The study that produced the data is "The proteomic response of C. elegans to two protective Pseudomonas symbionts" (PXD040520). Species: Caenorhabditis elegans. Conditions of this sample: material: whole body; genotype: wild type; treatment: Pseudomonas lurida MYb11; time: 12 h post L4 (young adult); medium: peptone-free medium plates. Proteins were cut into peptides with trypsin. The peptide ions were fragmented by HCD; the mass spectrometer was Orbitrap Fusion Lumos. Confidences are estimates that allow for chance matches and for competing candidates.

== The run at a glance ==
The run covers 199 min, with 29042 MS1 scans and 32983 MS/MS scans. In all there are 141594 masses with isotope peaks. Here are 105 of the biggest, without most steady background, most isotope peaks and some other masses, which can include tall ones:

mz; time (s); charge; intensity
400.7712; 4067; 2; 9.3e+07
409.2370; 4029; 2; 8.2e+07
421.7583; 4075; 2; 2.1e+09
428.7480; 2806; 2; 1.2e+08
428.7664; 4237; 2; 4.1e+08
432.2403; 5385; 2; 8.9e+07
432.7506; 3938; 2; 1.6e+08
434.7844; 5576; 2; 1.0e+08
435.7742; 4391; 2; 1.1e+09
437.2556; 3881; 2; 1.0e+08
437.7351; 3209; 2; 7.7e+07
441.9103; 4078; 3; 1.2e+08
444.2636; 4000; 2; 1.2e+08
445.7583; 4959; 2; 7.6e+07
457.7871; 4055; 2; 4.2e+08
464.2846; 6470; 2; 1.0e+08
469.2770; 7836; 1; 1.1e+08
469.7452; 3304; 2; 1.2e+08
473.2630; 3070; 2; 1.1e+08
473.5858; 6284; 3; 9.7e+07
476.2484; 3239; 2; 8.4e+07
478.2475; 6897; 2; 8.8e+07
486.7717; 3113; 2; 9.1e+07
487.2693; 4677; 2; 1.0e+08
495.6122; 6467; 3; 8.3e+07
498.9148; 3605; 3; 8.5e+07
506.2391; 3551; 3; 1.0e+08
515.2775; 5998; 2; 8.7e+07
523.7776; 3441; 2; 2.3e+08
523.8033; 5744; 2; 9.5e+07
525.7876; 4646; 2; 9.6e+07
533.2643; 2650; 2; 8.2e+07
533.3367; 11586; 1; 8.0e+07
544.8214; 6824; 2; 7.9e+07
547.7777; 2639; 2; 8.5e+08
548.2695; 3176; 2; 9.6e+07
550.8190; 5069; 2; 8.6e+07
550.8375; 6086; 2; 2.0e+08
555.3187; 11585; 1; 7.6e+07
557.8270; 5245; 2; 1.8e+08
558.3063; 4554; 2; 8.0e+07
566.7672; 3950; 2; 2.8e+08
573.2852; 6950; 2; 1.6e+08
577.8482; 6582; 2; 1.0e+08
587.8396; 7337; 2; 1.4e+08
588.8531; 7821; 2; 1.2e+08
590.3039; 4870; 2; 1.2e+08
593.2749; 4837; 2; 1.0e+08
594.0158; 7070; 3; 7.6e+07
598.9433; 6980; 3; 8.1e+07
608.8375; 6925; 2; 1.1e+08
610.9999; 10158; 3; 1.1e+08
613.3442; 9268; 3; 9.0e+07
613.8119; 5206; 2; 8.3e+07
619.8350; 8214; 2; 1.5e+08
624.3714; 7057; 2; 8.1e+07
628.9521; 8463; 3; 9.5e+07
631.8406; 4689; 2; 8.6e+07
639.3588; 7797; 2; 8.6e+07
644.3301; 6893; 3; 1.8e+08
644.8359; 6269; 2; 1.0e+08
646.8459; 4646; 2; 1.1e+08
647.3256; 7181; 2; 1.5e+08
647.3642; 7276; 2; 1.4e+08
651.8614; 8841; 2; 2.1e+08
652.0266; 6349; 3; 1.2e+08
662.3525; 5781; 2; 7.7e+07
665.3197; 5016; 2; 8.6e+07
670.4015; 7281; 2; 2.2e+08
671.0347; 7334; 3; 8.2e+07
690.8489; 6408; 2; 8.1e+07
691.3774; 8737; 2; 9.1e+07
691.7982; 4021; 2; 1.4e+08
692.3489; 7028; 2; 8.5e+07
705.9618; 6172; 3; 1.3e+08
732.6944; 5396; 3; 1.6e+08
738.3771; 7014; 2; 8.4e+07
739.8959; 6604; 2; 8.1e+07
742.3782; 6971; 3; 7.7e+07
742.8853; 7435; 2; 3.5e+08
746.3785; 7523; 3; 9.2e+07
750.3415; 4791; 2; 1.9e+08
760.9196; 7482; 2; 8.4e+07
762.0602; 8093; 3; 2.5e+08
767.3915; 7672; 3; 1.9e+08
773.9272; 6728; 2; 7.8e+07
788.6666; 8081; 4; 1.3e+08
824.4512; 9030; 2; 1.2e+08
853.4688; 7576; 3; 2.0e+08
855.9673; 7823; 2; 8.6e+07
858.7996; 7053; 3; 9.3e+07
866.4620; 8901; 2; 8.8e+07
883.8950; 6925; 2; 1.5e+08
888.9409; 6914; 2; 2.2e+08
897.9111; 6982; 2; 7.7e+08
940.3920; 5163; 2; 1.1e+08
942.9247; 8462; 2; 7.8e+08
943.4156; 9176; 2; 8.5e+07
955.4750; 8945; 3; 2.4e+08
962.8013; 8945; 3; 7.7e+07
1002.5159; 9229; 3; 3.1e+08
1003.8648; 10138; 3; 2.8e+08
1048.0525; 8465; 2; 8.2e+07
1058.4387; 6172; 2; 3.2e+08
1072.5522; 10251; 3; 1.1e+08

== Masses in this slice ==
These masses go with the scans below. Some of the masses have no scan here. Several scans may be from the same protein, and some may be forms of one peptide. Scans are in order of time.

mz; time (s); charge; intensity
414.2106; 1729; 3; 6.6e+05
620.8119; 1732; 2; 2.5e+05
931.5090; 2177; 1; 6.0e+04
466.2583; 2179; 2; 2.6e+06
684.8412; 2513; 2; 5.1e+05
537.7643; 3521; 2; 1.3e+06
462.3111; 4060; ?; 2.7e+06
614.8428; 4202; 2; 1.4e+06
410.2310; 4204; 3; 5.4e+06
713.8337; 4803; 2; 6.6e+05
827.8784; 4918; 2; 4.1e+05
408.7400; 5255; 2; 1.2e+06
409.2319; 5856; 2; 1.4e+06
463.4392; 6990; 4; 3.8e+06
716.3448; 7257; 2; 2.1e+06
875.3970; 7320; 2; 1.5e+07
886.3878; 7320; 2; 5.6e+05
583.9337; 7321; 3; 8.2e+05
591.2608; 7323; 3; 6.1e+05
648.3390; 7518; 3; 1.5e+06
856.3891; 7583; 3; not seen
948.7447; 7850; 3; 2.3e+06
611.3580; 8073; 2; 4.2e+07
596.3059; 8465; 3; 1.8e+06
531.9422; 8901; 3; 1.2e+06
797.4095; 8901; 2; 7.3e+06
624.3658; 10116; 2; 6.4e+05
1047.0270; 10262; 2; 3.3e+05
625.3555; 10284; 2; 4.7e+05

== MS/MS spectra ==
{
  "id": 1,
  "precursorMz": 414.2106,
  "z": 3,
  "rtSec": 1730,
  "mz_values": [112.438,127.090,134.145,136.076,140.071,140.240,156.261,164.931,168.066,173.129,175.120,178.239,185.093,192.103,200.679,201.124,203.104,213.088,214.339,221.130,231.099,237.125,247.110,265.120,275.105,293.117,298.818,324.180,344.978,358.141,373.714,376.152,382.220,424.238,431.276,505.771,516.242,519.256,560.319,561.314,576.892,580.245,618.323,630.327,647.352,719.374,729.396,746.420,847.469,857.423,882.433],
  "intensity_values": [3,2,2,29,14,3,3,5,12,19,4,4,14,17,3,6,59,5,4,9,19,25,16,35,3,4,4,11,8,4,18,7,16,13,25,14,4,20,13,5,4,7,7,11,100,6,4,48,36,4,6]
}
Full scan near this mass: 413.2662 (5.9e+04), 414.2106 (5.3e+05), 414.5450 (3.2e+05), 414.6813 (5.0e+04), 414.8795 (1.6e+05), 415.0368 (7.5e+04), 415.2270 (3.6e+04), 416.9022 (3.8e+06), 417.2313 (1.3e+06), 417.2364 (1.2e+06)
Top hit: TEYTVSEQRK (0.99)
Protein: Large ribosomal subunit protein eL6 (rpl-6, P47991)
What each peak is:
* 136.076 = immonium Y
* 173.129 = internal-TV-CO
* 201.124 = internal-TV
* 203.104 = a2
* 213.088 = b2-H2O
* 231.099 = b2
* 237.125 = internal-YT-CO
* 247.110 = internal-YT-H2O
* 265.120 = internal-YT
* 275.105 = internal-EY-H2O
* 293.117 = internal-EY
* 324.180 = y5++
* 373.714 = y6++
* 376.152 = b3-H2O
* 424.238 = y7++
* 431.276 = y3
* 505.771 = y8++
* 560.319 = y4
* 630.327 = y5-NH3
* 647.352 = y5
* 729.396 = y6-NH3
* 746.420 = y6
* 847.469 = y7

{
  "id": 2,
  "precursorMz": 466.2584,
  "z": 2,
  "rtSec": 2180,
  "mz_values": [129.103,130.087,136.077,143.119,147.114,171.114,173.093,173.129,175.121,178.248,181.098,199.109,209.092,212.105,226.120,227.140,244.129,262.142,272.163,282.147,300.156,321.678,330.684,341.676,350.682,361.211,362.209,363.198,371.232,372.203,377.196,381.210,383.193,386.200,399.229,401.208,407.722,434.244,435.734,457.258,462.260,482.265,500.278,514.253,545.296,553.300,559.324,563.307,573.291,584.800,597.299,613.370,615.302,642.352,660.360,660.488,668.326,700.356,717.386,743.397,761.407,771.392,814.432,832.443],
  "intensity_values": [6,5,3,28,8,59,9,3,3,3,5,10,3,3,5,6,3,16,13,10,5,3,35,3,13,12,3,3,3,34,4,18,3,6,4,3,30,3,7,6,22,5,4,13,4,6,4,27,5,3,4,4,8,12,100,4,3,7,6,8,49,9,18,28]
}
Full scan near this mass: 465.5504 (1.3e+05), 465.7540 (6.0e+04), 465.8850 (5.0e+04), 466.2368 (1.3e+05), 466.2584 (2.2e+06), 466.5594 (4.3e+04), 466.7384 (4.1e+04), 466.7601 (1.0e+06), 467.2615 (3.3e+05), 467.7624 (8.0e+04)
Top hit: VATPTTVDK (0.99)
Protein: Nucleolin homolog 1 (nucl-1, O45181)
What each peak is:
* 129.103 = y1-H2O
* 130.087 = y1-NH3
* 143.119 = a2
* 147.114 = y1
* 171.114 = b2
* 173.093 = internal-AT
* 181.098 = internal-TP-H2O
* 199.109 = internal-TP
* 244.129 = y2-H2O
* 262.142 = y2
* 272.163 = b3
* 282.147 = internal-TPT-H2O
* 300.156 = internal-TPT
* 321.678 = y6-H2O++
* 330.684 = y6++
* 361.211 = y3
* 372.203 = y7-H2O++
* 381.210 = y7++
* 399.229 = internal-PTTV
* 401.208 = internal-TPTT
* 407.722 = y8-H2O++
* 457.258 = prec-H2O++
* 462.260 = y4
* 514.253 = internal-PTTVD
* 545.296 = y5-H2O
* 553.300 = b6-H2O
* 563.307 = y5
* 642.352 = y6-H2O
* 660.360 = y6
* 743.397 = y7-H2O
* 761.407 = y7
* 814.432 = y8-H2O
* 832.443 = y8

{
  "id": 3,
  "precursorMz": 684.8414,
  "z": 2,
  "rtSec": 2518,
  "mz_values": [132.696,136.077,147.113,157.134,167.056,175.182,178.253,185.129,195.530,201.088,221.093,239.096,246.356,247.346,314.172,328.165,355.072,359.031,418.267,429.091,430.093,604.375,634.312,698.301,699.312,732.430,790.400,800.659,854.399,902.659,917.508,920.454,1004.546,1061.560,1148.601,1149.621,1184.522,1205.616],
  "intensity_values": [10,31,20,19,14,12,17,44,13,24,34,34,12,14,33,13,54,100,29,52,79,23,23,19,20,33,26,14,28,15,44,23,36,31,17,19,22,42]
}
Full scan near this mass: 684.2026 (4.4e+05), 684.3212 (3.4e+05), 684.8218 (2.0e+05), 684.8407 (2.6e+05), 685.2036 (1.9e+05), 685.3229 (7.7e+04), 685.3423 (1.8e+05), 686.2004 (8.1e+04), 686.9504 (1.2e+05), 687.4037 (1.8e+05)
Top hit: YGSGSGQQSVTAVK (0.99)
Protein: MIR domain-containing protein (CELE_R12E2.13, O61793)
What each peak is:
* 136.077 = immonium Y
* 147.113 = y1
* 221.093 = b2
* 418.267 = y4
* 604.375 = y6
* 732.430 = y7
* 917.508 = y9
* 1004.546 = y10
* 1061.560 = y11
* 1148.601 = y12
* 1205.616 = y13

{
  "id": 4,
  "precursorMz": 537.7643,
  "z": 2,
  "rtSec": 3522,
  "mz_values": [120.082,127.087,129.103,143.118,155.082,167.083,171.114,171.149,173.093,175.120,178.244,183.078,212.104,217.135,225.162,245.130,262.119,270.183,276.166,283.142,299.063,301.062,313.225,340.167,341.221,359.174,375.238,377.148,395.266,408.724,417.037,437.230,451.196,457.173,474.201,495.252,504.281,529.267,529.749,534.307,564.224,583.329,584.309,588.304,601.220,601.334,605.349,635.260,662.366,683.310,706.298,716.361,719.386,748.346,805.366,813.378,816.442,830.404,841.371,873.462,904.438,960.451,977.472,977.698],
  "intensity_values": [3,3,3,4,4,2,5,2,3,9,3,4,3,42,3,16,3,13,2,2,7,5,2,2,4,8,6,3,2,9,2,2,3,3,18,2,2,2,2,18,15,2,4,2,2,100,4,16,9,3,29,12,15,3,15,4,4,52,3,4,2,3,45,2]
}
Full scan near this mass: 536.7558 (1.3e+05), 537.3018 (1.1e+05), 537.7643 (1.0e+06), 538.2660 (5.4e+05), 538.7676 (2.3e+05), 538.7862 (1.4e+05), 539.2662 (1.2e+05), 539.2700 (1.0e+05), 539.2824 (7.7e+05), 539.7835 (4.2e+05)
Top hit: not identified

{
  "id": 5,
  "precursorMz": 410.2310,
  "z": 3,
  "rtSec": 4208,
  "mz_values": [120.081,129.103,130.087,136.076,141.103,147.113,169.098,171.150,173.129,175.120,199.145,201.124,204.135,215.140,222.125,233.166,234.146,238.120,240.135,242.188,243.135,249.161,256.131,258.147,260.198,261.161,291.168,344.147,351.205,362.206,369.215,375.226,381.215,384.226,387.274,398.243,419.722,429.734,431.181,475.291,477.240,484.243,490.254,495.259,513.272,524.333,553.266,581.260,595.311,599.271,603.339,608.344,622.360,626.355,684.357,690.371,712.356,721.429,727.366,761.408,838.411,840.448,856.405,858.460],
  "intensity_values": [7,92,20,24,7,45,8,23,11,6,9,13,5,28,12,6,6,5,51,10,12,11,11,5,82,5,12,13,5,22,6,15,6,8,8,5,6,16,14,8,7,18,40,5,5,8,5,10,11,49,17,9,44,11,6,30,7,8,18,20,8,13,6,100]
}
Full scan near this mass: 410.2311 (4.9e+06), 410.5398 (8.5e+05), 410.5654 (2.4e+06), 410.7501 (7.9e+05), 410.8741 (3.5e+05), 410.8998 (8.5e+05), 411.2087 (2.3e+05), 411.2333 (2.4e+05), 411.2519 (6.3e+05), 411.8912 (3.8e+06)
Top hit: LEKPASLDDIK (0.99)
Protein: Glyceraldehyde-3-phosphate dehydrogenase 2 (gpd-2, P17329) (or a close relative)
What each peak is:
* 129.103 = y1-H2O
* 130.087 = y1-NH3
* 141.103 = internal-PA-CO
* 147.113 = y1
* 169.098 = internal-PA
* 173.129 = internal-SL-CO
* 201.124 = internal-SL
* 215.140 = a2
* 238.120 = internal-PAS-H2O
* 240.135 = internal-EK-H2O
* 242.188 = y2-H2O
* 243.135 = b2
* 256.131 = internal-PAS
* 258.147 = internal-EK
* 260.198 = y2
* 261.161 = b5-H2O++
* 344.147 = internal-LDD
* 369.215 = internal-PASL
* 375.226 = y3
* 384.226 = internal-KPAS
* 429.734 = y8++
* 431.181 = internal-SLDD
* 484.243 = internal-PASLD
* 490.254 = y4
* 599.271 = internal-PASLDD
* 603.339 = y5
* 608.344 = b6-H2O
* 626.355 = b6
* 690.371 = y6
* 721.429 = b7-H2O
* 761.408 = y7
* 840.448 = y8-H2O
* 858.460 = y8
Further peaks fit a co-eluting peptide: VVFIASGK, charge 2, m/z 410.75; its peaks: b2 199.145, y2 204.135, y3 291.168, y4 362.206, y5 475.291, y6 622.360

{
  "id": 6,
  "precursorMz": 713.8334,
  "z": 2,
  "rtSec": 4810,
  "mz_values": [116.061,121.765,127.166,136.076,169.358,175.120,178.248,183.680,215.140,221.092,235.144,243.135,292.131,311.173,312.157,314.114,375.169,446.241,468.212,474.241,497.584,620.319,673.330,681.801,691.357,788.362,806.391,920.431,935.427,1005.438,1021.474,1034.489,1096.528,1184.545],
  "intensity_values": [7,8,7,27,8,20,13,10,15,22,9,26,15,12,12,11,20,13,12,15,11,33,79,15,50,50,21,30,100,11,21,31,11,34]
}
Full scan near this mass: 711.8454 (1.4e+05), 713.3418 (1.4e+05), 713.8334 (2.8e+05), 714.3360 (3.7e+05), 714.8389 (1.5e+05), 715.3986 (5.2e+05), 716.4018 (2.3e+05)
Top hit: LEYTNDAPSNFR (0.99)
Protein: HORMA domain-containing protein (htp-1, Q20305)
What each peak is:
* 136.076 = immonium Y
* 175.120 = y1
* 215.140 = a2
* 243.135 = b2
* 620.319 = y5
* 691.357 = y6
* 788.362 = y7-H2O
* 806.391 = y7
* 920.431 = y8
* 1021.474 = y9
* 1184.545 = y10

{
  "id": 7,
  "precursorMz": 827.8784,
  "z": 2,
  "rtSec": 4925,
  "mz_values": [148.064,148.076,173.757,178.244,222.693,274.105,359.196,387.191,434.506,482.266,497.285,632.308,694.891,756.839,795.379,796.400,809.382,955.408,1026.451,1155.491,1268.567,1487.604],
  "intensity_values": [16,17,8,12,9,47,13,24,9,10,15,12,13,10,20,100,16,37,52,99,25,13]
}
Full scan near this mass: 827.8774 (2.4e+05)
Top hit: SADLIEAC(+57.02)YSQNQR (0.99)
Protein: Pyridoxal phosphate homeostasis protein (F09E5.8, P52057)
What each peak is:
* 274.105 = b3
* 359.196 = a4
* 387.191 = b4
* 482.266 = b5-H2O
* 632.308 = y5
* 795.379 = y6
* 955.408 = y7
* 1026.451 = y8
* 1155.491 = y9
* 1268.567 = y10

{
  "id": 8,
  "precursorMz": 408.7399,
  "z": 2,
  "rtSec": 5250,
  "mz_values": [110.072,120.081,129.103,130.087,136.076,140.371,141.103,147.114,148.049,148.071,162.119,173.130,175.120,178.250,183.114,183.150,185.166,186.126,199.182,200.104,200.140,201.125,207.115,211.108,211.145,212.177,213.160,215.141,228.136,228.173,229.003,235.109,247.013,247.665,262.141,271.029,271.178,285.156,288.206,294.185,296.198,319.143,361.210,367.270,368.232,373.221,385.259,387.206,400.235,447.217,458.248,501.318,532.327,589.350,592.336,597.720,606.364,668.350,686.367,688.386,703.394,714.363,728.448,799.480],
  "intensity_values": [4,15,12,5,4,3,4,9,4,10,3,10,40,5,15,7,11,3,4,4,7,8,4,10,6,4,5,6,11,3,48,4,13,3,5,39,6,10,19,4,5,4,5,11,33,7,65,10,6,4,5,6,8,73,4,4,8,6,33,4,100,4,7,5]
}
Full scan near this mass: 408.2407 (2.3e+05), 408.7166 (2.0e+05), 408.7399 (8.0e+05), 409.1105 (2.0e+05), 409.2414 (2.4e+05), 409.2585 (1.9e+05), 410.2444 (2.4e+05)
Top hit: INGFPLR (0.99)
Protein: Large ribosomal subunit protein eL6 (rpl-6, P47991)
What each peak is:
* 120.081 = immonium F
* 175.120 = y1
* 183.150 = internal-PL-CO
* 200.140 = a2
* 211.108 = b2-NH3
* 211.145 = internal-PL
* 228.136 = b2
* 271.178 = y2-NH3
* 285.156 = b3
* 288.206 = y2
* 319.143 = internal-NGF
* 368.232 = y3-NH3
* 385.259 = y3
* 532.327 = y4
* 589.350 = y5
* 686.367 = y6-NH3
* 703.394 = y6

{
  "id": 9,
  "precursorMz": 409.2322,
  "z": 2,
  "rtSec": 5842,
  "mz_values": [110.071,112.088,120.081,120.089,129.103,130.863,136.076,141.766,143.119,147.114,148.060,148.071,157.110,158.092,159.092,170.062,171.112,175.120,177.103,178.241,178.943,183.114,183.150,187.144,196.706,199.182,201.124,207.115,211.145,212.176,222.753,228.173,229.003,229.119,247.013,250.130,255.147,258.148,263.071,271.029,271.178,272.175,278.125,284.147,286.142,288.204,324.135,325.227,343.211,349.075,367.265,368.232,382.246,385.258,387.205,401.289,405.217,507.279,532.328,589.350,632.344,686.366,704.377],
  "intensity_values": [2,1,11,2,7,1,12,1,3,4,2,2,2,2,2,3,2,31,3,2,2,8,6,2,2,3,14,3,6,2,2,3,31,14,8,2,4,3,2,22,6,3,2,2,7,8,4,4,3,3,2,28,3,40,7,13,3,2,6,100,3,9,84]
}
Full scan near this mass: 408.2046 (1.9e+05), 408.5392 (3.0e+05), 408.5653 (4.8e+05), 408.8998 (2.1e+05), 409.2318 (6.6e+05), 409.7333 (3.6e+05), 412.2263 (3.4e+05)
Compared with scan 8, this peptide measures about 0.98 Da heavier. Shared peaks include scan 8's y1, y2, y3, y4 and y5. Shifted by that mass: scan 8's b2 to 229.119, b3 to 286.142, y6 to 704.377.
Top hit: IN(+0.98)GFPLR (0.99)
Protein: Large ribosomal subunit protein eL6 (rpl-6, P47991)
What each peak is:
* 112.088 = immonium R-NH3
* 120.081 = immonium F
* 157.110 = y1-H2O
* 158.092 = y1-NH3
* 175.120 = y1
* 183.150 = internal-PL-CO
* 201.124 = a2
* 211.145 = internal-PL
* 229.119 = b2
* 258.148 = a3
* 271.178 = y2-NH3
* 286.142 = b3
* 288.204 = y2
* 368.232 = y3-NH3
* 385.258 = y3
* 532.328 = y4
* 589.350 = y5
* 704.377 = y6

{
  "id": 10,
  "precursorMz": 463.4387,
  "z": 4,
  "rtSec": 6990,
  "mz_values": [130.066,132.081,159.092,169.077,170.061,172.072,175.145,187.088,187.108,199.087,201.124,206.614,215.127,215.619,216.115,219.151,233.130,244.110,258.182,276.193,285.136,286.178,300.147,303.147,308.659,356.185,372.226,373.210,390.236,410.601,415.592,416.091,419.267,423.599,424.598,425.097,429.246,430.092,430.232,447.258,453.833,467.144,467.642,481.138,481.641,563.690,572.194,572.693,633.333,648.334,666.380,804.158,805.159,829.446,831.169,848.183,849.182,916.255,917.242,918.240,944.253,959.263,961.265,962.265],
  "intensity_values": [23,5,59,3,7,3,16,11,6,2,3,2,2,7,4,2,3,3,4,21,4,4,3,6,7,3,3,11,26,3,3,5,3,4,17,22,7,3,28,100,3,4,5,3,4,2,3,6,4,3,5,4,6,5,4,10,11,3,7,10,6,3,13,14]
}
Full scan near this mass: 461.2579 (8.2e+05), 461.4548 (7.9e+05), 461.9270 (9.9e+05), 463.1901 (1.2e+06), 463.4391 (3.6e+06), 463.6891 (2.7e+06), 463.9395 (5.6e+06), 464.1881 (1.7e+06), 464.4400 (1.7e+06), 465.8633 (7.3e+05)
Top hit: no reliable match

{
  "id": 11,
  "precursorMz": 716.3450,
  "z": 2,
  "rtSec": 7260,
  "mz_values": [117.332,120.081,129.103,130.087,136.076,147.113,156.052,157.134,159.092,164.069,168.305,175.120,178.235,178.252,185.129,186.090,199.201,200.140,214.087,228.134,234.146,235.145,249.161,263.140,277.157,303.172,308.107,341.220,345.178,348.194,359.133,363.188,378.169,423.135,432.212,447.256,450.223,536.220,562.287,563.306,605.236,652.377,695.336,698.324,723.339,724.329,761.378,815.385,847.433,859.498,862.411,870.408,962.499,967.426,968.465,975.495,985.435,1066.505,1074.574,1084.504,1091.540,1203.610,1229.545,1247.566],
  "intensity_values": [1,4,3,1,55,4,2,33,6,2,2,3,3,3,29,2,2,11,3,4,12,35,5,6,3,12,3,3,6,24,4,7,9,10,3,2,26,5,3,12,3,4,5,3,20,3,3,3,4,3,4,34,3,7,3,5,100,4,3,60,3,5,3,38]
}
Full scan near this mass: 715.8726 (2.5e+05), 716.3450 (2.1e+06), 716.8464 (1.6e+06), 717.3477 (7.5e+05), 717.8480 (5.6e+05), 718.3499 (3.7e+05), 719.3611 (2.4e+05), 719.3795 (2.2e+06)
Top hit: ALYVDFC(+57.02)LSESK (0.99)
Protein: Nucleolin homolog 1 (nucl-1, O45181)
What each peak is:
* 120.081 = immonium F
* 129.103 = y1-H2O
* 130.087 = y1-NH3
* 136.076 = immonium Y
* 147.113 = y1
* 157.134 = a2
* 185.129 = b2
* 234.146 = y2
* 235.145 = internal-YV-CO
* 249.161 = internal-LY-CO
* 263.140 = internal-YV
* 277.157 = internal-LY
* 308.107 = internal-FC(+57.02)
* 345.178 = y3-H2O
* 348.194 = b3
* 363.188 = y3
* 378.169 = internal-YVD
* 423.135 = internal-DFC(+57.02)
* 432.212 = y4-H2O
* 450.223 = y4
* 536.220 = internal-DFC(+57.02)L
* 562.287 = b5
* 563.306 = y5
* 723.339 = y6
* 870.408 = y7
* 967.426 = y8-H2O
* 985.435 = y8
* 1084.504 = y9
* 1247.566 = y10

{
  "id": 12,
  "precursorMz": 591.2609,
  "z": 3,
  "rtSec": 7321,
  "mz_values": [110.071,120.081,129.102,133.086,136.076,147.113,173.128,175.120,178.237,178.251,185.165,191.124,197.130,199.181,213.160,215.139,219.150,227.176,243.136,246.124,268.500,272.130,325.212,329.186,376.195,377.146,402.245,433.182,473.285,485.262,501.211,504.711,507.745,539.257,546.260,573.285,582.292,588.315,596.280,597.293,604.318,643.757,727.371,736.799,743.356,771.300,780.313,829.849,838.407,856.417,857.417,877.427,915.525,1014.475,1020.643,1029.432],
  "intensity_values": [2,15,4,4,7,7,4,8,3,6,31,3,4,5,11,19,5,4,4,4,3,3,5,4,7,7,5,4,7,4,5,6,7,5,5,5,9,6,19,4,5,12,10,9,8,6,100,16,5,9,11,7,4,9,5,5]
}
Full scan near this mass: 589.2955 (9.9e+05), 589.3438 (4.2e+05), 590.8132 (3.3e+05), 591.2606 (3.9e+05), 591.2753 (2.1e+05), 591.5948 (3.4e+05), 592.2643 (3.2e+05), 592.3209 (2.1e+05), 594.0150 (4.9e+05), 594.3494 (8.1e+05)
Top hit: LVSWYDNEFGYSNR, carrying a sodium ion in place of a proton (+21.982 Da) at an undetermined site (0.90)
Protein: Glyceraldehyde-3-phosphate dehydrogenase 2 (gpd-2, P17329) (or a close relative)
What each peak is:
* 120.081 = immonium F
* 136.076 = immonium Y
* 175.120 = y1
* 185.165 = a2
* 213.160 = b2
* 376.195 = y3
* 504.711 = y8++
* 539.257 = y4
* 596.280 = y5
* 643.757 = y10++
* 736.799 = y11++
* 743.356 = y6
* 771.300 = y12-H2O++
* 780.313 = y12++
* 829.849 = y13++
* 1029.432 = b8

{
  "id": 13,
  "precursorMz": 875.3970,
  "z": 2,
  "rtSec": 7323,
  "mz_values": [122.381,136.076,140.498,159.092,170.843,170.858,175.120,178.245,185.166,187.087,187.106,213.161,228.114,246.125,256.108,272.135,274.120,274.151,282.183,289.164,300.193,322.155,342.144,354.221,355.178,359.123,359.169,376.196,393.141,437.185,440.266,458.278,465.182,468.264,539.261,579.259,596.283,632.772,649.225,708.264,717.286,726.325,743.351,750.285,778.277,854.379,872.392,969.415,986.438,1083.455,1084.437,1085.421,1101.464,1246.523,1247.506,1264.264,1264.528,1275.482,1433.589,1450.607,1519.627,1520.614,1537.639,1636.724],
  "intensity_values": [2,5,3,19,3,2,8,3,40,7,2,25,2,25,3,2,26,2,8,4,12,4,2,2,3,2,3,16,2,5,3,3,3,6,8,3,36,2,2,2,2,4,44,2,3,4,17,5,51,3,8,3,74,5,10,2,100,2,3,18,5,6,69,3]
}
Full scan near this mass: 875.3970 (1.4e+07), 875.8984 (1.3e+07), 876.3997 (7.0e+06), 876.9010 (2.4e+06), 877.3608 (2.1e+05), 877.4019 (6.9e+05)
Against scan 12, the neutral mass is about 21.98 Da lighter. The peaks in common include scan 12's b2, y1, y3, y4, y5 and y6. Shifted by that mass, divided by the ion's charge: that scan's y10++ to 632.772.
Top hit: LVSWYDNEFGYSNR (0.99)
Protein: Glyceraldehyde-3-phosphate dehydrogenase 2 (gpd-2, P17329) (or a close relative)
What each peak is:
* 136.076 = immonium Y
* 159.092 = immonium W
* 175.120 = y1
* 185.166 = a2
* 213.161 = b2
* 246.125 = internal-SW-CO
* 256.108 = internal-SW-H2O
* 272.135 = y2-NH3
* 274.120 = internal-SW
* 282.183 = b3-H2O
* 289.164 = y2
* 300.193 = b3
* 359.123 = internal-DNE
* 359.169 = y3-NH3
* 376.196 = y3
* 393.141 = internal-YDN
* 437.185 = internal-SWY
* 465.182 = internal-WYD
* 468.264 = b4-H2O
* 539.261 = y4
* 579.259 = y5-NH3
* 596.283 = y5
* 632.772 = y10++
* 726.325 = y6-NH3
* 743.351 = y6
* 854.379 = y7-H2O
* 872.392 = y7
* 969.415 = y8-NH3
* 986.438 = y8
* 1083.455 = y9-H2O
* 1084.437 = y9-NH3
* 1101.464 = y9
* 1246.523 = y10-H2O
* 1247.506 = y10-NH3
* 1264.528 = y10
* 1433.589 = y11-NH3
* 1450.607 = y11
* 1519.627 = y12-H2O
* 1520.614 = y12-NH3
* 1537.639 = y12
* 1636.724 = y13

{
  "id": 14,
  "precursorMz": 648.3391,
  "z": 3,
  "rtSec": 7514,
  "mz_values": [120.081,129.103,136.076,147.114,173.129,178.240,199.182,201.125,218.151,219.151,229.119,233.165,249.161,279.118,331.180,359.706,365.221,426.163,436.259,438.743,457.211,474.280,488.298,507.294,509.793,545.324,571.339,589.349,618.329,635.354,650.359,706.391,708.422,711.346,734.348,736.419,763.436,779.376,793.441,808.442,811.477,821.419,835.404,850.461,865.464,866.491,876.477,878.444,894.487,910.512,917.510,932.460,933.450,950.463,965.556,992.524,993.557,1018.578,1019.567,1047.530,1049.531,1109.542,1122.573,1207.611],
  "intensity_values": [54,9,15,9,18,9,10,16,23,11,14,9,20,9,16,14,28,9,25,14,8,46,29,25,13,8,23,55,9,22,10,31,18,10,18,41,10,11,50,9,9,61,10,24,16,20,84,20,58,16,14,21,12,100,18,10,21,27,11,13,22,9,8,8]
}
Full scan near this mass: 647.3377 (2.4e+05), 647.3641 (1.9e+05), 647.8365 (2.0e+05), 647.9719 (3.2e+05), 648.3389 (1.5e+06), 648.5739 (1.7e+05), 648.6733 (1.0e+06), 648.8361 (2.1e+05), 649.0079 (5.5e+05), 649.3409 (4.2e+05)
Top hit: RAFITFGTVEDAQAAFAK (0.99)
Protein: Nucleolin homolog 1 (nucl-1, O45181)
What each peak is:
* 120.081 = immonium F
* 129.103 = y1-H2O
* 147.114 = y1
* 201.125 = y2-NH3
* 218.151 = y2
* 229.119 = internal-VE
* 359.706 = b6-H2O++
* 365.221 = y3
* 436.259 = y4
* 438.743 = b8-H2O++
* 488.298 = b4
* 507.294 = y5
* 571.339 = b5-H2O
* 589.349 = b5
* 618.329 = y6-NH3
* 635.354 = y6
* 706.391 = y7
* 708.422 = a6
* 736.419 = b6
* 793.441 = b7
* 821.419 = y8
* 866.491 = a8
* 876.477 = b8-H2O
* 894.487 = b8
* 932.460 = y9-H2O
* 950.463 = y9
* 965.556 = a9
* 993.557 = b9
* 1049.531 = y10
* 1207.611 = y12

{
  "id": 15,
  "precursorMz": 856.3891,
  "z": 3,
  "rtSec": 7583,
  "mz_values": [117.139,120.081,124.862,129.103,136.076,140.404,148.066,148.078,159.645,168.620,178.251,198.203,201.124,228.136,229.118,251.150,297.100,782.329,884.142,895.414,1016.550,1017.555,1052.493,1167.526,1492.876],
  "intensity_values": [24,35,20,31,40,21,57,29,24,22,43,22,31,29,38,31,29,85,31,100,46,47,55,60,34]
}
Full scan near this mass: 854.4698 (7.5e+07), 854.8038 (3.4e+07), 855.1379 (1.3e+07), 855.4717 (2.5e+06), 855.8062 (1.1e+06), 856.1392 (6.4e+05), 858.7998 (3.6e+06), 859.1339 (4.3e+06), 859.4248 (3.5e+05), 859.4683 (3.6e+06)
Top hit: no peptide assigned

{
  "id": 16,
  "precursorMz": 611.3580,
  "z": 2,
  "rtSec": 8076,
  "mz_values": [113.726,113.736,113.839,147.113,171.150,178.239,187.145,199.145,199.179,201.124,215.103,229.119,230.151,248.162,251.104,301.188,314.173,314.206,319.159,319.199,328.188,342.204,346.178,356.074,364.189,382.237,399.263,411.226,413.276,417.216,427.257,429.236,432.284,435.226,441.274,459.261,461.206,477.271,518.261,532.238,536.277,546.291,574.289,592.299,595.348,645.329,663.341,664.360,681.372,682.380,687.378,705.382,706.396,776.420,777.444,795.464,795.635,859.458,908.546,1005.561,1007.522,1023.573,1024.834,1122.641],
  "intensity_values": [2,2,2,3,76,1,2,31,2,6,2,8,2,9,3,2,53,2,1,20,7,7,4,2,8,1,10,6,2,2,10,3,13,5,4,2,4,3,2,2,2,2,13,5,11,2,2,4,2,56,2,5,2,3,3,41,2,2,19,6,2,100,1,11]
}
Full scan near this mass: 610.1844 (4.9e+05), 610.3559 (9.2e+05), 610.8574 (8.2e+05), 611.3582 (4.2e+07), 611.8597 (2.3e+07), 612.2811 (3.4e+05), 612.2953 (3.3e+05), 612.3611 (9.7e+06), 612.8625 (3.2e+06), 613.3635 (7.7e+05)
Top hit: VVDLISYIATK (0.99)
Protein: Glyceraldehyde-3-phosphate dehydrogenase 2 (gpd-2, P17329) (or a close relative)
What each peak is:
* 147.113 = y1
* 171.150 = a2
* 199.145 = b2
* 201.124 = internal-IS
* 215.103 = internal-VD
* 229.119 = internal-DL
* 230.151 = y2-H2O
* 248.162 = y2
* 251.104 = internal-SY
* 301.188 = y3-H2O
* 314.173 = b3
* 319.199 = y3
* 328.188 = internal-VDL
* 342.204 = internal-DLI
* 346.178 = internal-ISY-H2O
* 364.189 = internal-ISY
* 399.263 = a4
* 427.257 = b4
* 429.236 = internal-DLIS
* 432.284 = y4
* 435.226 = internal-SYIA
* 441.274 = internal-VDLI
* 477.271 = internal-LISY
* 595.348 = y5
* 682.380 = y6
* 795.464 = y7
* 908.546 = y8
* 1005.561 = y9-H2O
* 1023.573 = y9
* 1122.641 = y10

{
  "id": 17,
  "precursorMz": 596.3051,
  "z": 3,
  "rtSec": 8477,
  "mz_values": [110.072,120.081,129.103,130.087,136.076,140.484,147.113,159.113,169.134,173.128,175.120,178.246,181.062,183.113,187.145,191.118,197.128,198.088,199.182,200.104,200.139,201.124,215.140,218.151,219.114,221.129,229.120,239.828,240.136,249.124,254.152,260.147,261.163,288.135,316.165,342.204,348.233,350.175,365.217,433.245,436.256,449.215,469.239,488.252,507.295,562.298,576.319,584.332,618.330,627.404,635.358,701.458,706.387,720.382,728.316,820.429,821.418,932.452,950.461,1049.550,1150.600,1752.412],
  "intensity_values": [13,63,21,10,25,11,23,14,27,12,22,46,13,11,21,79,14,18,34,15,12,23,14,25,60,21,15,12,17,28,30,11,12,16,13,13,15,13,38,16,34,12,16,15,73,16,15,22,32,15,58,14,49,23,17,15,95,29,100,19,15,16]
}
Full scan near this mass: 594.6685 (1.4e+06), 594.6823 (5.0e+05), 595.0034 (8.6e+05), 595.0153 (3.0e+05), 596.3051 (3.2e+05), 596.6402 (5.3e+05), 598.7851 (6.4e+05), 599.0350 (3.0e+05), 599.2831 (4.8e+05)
Against scan 14, the neutral mass is about 156.10 Da lighter. Recurring here: that scan's y2, y3, y4, y5, y6, y7, y8 and y9. Shifted by that mass: that scan's b5 to 433.245 (b4 here).
Top hit: AFITFGTVEDAQAAFAK (0.99)
Protein: Nucleolin homolog 1 (nucl-1, O45181)
What each peak is:
* 120.081 = immonium F
* 129.103 = y1-H2O
* 130.087 = y1-NH3
* 147.113 = y1
* 183.113 = y3++
* 187.145 = internal-IT-CO
* 191.118 = a2
* 197.128 = internal-IT-H2O
* 200.104 = internal-AQ
* 200.139 = y2-H2O
* 201.124 = y2-NH3
* 215.140 = internal-IT
* 218.151 = y2
* 219.114 = b2
* 221.129 = internal-TF-CO
* 229.120 = internal-VE
* 249.124 = internal-TF
* 254.152 = y5++
* 261.163 = internal-FI
* 365.217 = y3
* 433.245 = b4
* 436.256 = y4
* 507.295 = y5
* 562.298 = b5-H2O
* 618.330 = y6-NH3
* 635.358 = y6
* 706.387 = y7
* 720.382 = b7-H2O
* 821.418 = y8
* 932.452 = y9-H2O
* 950.461 = y9

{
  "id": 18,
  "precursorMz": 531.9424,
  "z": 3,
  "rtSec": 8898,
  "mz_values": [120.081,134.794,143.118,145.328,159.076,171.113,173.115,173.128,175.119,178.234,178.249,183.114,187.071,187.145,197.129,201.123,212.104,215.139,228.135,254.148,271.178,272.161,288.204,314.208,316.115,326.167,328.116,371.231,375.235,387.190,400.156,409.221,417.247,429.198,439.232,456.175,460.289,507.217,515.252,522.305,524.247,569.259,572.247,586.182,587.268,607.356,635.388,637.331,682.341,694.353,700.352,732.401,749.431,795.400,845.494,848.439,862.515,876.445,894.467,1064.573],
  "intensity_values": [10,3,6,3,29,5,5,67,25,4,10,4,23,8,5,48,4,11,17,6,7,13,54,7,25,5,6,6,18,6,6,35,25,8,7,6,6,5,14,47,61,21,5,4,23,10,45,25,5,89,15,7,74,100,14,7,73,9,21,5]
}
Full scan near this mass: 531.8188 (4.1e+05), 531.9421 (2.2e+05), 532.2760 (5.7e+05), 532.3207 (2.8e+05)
Top hit: DAEITGLVTGLDSFR (0.99)
Protein: Nucleolin homolog 1 (nucl-1, O45181)
What each peak is:
* 120.081 = immonium F
* 143.118 = internal-GL-CO
* 159.076 = a2
* 171.113 = internal-GL
* 173.128 = internal-VT-CO
* 175.119 = y1
* 183.114 = internal-VT-H2O
* 187.071 = b2
* 187.145 = internal-IT-CO
* 197.129 = internal-IT-H2O
* 201.123 = internal-VT
* 215.139 = internal-IT
* 254.148 = internal-ITG-H2O
* 272.161 = internal-ITG
* 314.208 = internal-LVT
* 316.115 = b3
* 371.231 = internal-TGLV
* 387.190 = internal-TGLD
* 409.221 = y3
* 429.198 = b4
* 507.217 = y4-NH3
* 524.247 = y4
* 569.259 = b6-H2O
* 587.268 = b6
* 637.331 = y5
* 682.341 = b7-H2O
* 694.353 = y6
* 700.352 = b7
* 795.400 = y7
* 894.467 = y8
* 1064.573 = y10

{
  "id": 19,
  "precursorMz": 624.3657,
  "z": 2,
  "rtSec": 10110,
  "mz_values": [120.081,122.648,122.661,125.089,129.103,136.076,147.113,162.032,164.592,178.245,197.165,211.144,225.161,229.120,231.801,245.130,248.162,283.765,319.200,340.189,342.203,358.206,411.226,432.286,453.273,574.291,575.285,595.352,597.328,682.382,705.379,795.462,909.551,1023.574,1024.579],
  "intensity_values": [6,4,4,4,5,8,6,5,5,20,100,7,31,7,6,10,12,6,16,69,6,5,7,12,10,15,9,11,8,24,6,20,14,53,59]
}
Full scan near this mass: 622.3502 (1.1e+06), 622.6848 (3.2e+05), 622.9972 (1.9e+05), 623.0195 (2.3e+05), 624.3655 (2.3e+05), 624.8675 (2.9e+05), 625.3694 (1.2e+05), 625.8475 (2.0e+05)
Relative to scan 16, the neutral mass is about 26.02 Da heavier. The peaks in common include scan 16's y1, y2, y3, y4, y5, y6, y7 and y9. Moved by the same mass: that scan's b2 to 225.161, b3 to 340.189, b4 to 453.273.
Top hit: (+26.02)-VVDLISYIATK (0.85) or other (0.15)
Protein: Glyceraldehyde-3-phosphate dehydrogenase 2 (gpd-2, P17329) (or a close relative)
What each peak is:
* 129.103 = y1-H2O
* 136.076 = immonium Y
* 147.113 = y1
* 197.165 = a2
* 225.161 = b2
* 229.120 = internal-DL
* 248.162 = y2
* 319.200 = y3
* 340.189 = b3
* 342.203 = internal-DLI
* 432.286 = y4
* 453.273 = b4
* 595.352 = y5
* 682.382 = y6
* 795.462 = y7
* 1023.574 = y9
* 1024.579 = y9 13C

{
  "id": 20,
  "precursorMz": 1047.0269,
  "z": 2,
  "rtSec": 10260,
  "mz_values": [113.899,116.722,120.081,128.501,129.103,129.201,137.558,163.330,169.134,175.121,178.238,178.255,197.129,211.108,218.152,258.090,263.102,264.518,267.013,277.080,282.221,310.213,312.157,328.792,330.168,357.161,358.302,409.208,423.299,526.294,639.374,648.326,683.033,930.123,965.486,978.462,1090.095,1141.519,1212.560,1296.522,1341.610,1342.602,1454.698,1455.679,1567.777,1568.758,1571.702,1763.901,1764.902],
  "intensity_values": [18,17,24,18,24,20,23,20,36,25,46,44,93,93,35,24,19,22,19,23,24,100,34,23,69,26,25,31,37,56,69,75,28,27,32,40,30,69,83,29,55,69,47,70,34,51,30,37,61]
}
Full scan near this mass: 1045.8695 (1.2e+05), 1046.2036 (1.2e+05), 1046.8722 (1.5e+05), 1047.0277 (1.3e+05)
Top hit: (+42.01)-SVTPVILEAYC(+57.02)AVSDEVAK (0.99)
Protein: Rab3 GTPase-activating protein regulatory subunit (rbg-2, Q22670)
What each peak is:
* 129.103 = y1-H2O
* 169.134 = internal-PV-CO
* 197.129 = internal-PV
* 211.108 = b2-H2O
* 218.152 = y2
* 310.213 = internal-PVI
* 312.157 = b3-H2O
* 330.168 = b3
* 409.208 = b4-H2O
* 423.299 = internal-PVIL
* 526.294 = b5
* 639.374 = b6
* 648.326 = y6
* 978.462 = y9
* 1141.519 = y10
* 1212.560 = y11
* 1341.610 = y12
* 1342.602 = y12 13C
* 1454.698 = y13
* 1567.777 = y14
* 1763.901 = y16
* 1764.902 = y16 13C

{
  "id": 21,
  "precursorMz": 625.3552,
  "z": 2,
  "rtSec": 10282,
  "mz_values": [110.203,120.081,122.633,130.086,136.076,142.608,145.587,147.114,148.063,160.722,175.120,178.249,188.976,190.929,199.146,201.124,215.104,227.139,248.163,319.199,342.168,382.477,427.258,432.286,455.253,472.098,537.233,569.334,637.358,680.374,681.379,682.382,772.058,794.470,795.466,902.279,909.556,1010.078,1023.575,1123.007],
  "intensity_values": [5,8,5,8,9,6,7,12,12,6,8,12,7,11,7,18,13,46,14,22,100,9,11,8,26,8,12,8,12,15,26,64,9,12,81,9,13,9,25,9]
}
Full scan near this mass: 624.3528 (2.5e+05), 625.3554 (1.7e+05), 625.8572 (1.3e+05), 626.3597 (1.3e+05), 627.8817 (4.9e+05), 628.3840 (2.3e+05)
Compared with scan 16, the neutral mass is about 27.99 Da heavier. The peaks in common include that scan's y1, y2, y3, y4, y6, y7 and y9. Moved by the same mass: that scan's b2 to 227.139, b3 to 342.168, b4 to 455.253.
Top hit: (+27.99)-VVDLISYIATK (0.85) or other (0.15)
Protein: Glyceraldehyde-3-phosphate dehydrogenase 2 (gpd-2, P17329) (or a close relative)
What each peak is:
* 130.086 = y1-NH3
* 136.076 = immonium Y
* 147.114 = y1
* 199.146 = a2
* 201.124 = internal-IS
* 215.104 = internal-VD
* 227.139 = b2
* 248.163 = y2
* 319.199 = y3
* 342.168 = b3
* 427.258 = a4
* 432.286 = y4
* 455.253 = b4
* 637.358 = b6-H2O
* 682.382 = y6
* 795.466 = y7
* 1023.575 = y9

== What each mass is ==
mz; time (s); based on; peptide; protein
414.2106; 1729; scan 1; TEYTVSEQRK; rpl-6
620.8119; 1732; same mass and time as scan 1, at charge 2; TEYTVSEQRK; rpl-6
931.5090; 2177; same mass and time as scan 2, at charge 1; VATPTTVDK; nucl-1
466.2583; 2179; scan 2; VATPTTVDK; nucl-1
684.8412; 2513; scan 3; YGSGSGQQSVTAVK; MIR domain-containing protein (O61793)
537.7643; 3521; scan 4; unknown; -
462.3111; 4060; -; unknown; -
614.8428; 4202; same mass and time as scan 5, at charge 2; LEKPASLDDIK; gpd-2 (or a close relative)
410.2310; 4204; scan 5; LEKPASLDDIK; gpd-2 (or a close relative)
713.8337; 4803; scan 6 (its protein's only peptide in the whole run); LEYTNDAPSNFR; htp-1 (rests on one peptide)
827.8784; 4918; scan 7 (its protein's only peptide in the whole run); SADLIEAC(+57.02)YSQNQR; F09E5.8 (rests on one peptide)
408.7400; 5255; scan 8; INGFPLR; rpl-6
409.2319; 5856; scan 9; IN(+0.98)GFPLR; rpl-6
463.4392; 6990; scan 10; unknown; -
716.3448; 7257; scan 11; ALYVDFC(+57.02)LSESK; nucl-1
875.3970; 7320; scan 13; LVSWYDNEFGYSNR; gpd-2 (or a close relative)
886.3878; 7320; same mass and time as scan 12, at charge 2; LVSWYDNEFGYSNR with a sodium ion in place of a proton (+21.982 Da); the site is not settled; gpd-2 (or a close relative)
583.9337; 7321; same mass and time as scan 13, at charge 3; LVSWYDNEFGYSNR; gpd-2 (or a close relative)
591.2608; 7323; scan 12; LVSWYDNEFGYSNR with a sodium ion in place of a proton (+21.982 Da) (unlocalised); gpd-2 (or a close relative)
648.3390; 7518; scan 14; RAFITFGTVEDAQAAFAK; nucl-1
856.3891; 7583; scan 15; unknown; -
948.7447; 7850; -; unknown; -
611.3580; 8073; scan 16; VVDLISYIATK; gpd-2 (or a close relative)
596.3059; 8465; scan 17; AFITFGTVEDAQAAFAK; nucl-1
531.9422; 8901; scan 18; DAEITGLVTGLDSFR; nucl-1
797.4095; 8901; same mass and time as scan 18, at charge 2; DAEITGLVTGLDSFR; nucl-1
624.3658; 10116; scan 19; (+26.02)-VVDLISYIATK; gpd-2 (or a close relative)
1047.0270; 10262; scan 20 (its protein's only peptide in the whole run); (+42.01)-SVTPVILEAYC(+57.02)AVSDEVAK; rbg-2 (rests on one peptide)
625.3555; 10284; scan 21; (+27.99)-VVDLISYIATK; gpd-2 (or a close relative)

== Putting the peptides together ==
- Scans 1, 8 and 9: 2 peptides of Large ribosomal subunit protein eL6 (rpl-6, P47991). These scans cover residues 109-115 and 164-173 of its 217 residues.
- Scans 2, 11, 14, 17 and 18: 5 peptides of Nucleolin homolog 1 (nucl-1, O45181). These scans cover residues 345-353, 566-580, 614-625 and 678-695 of its 798 residues.
- Scans 5, 12, 13, 16, 19 and 21: 3 peptides of Glyceraldehyde-3-phosphate dehydrogenase 2 (gpd-2, P17329). These scans cover residues 255-265 and 316-340 of its 341 residues. Each could also come from a close relative.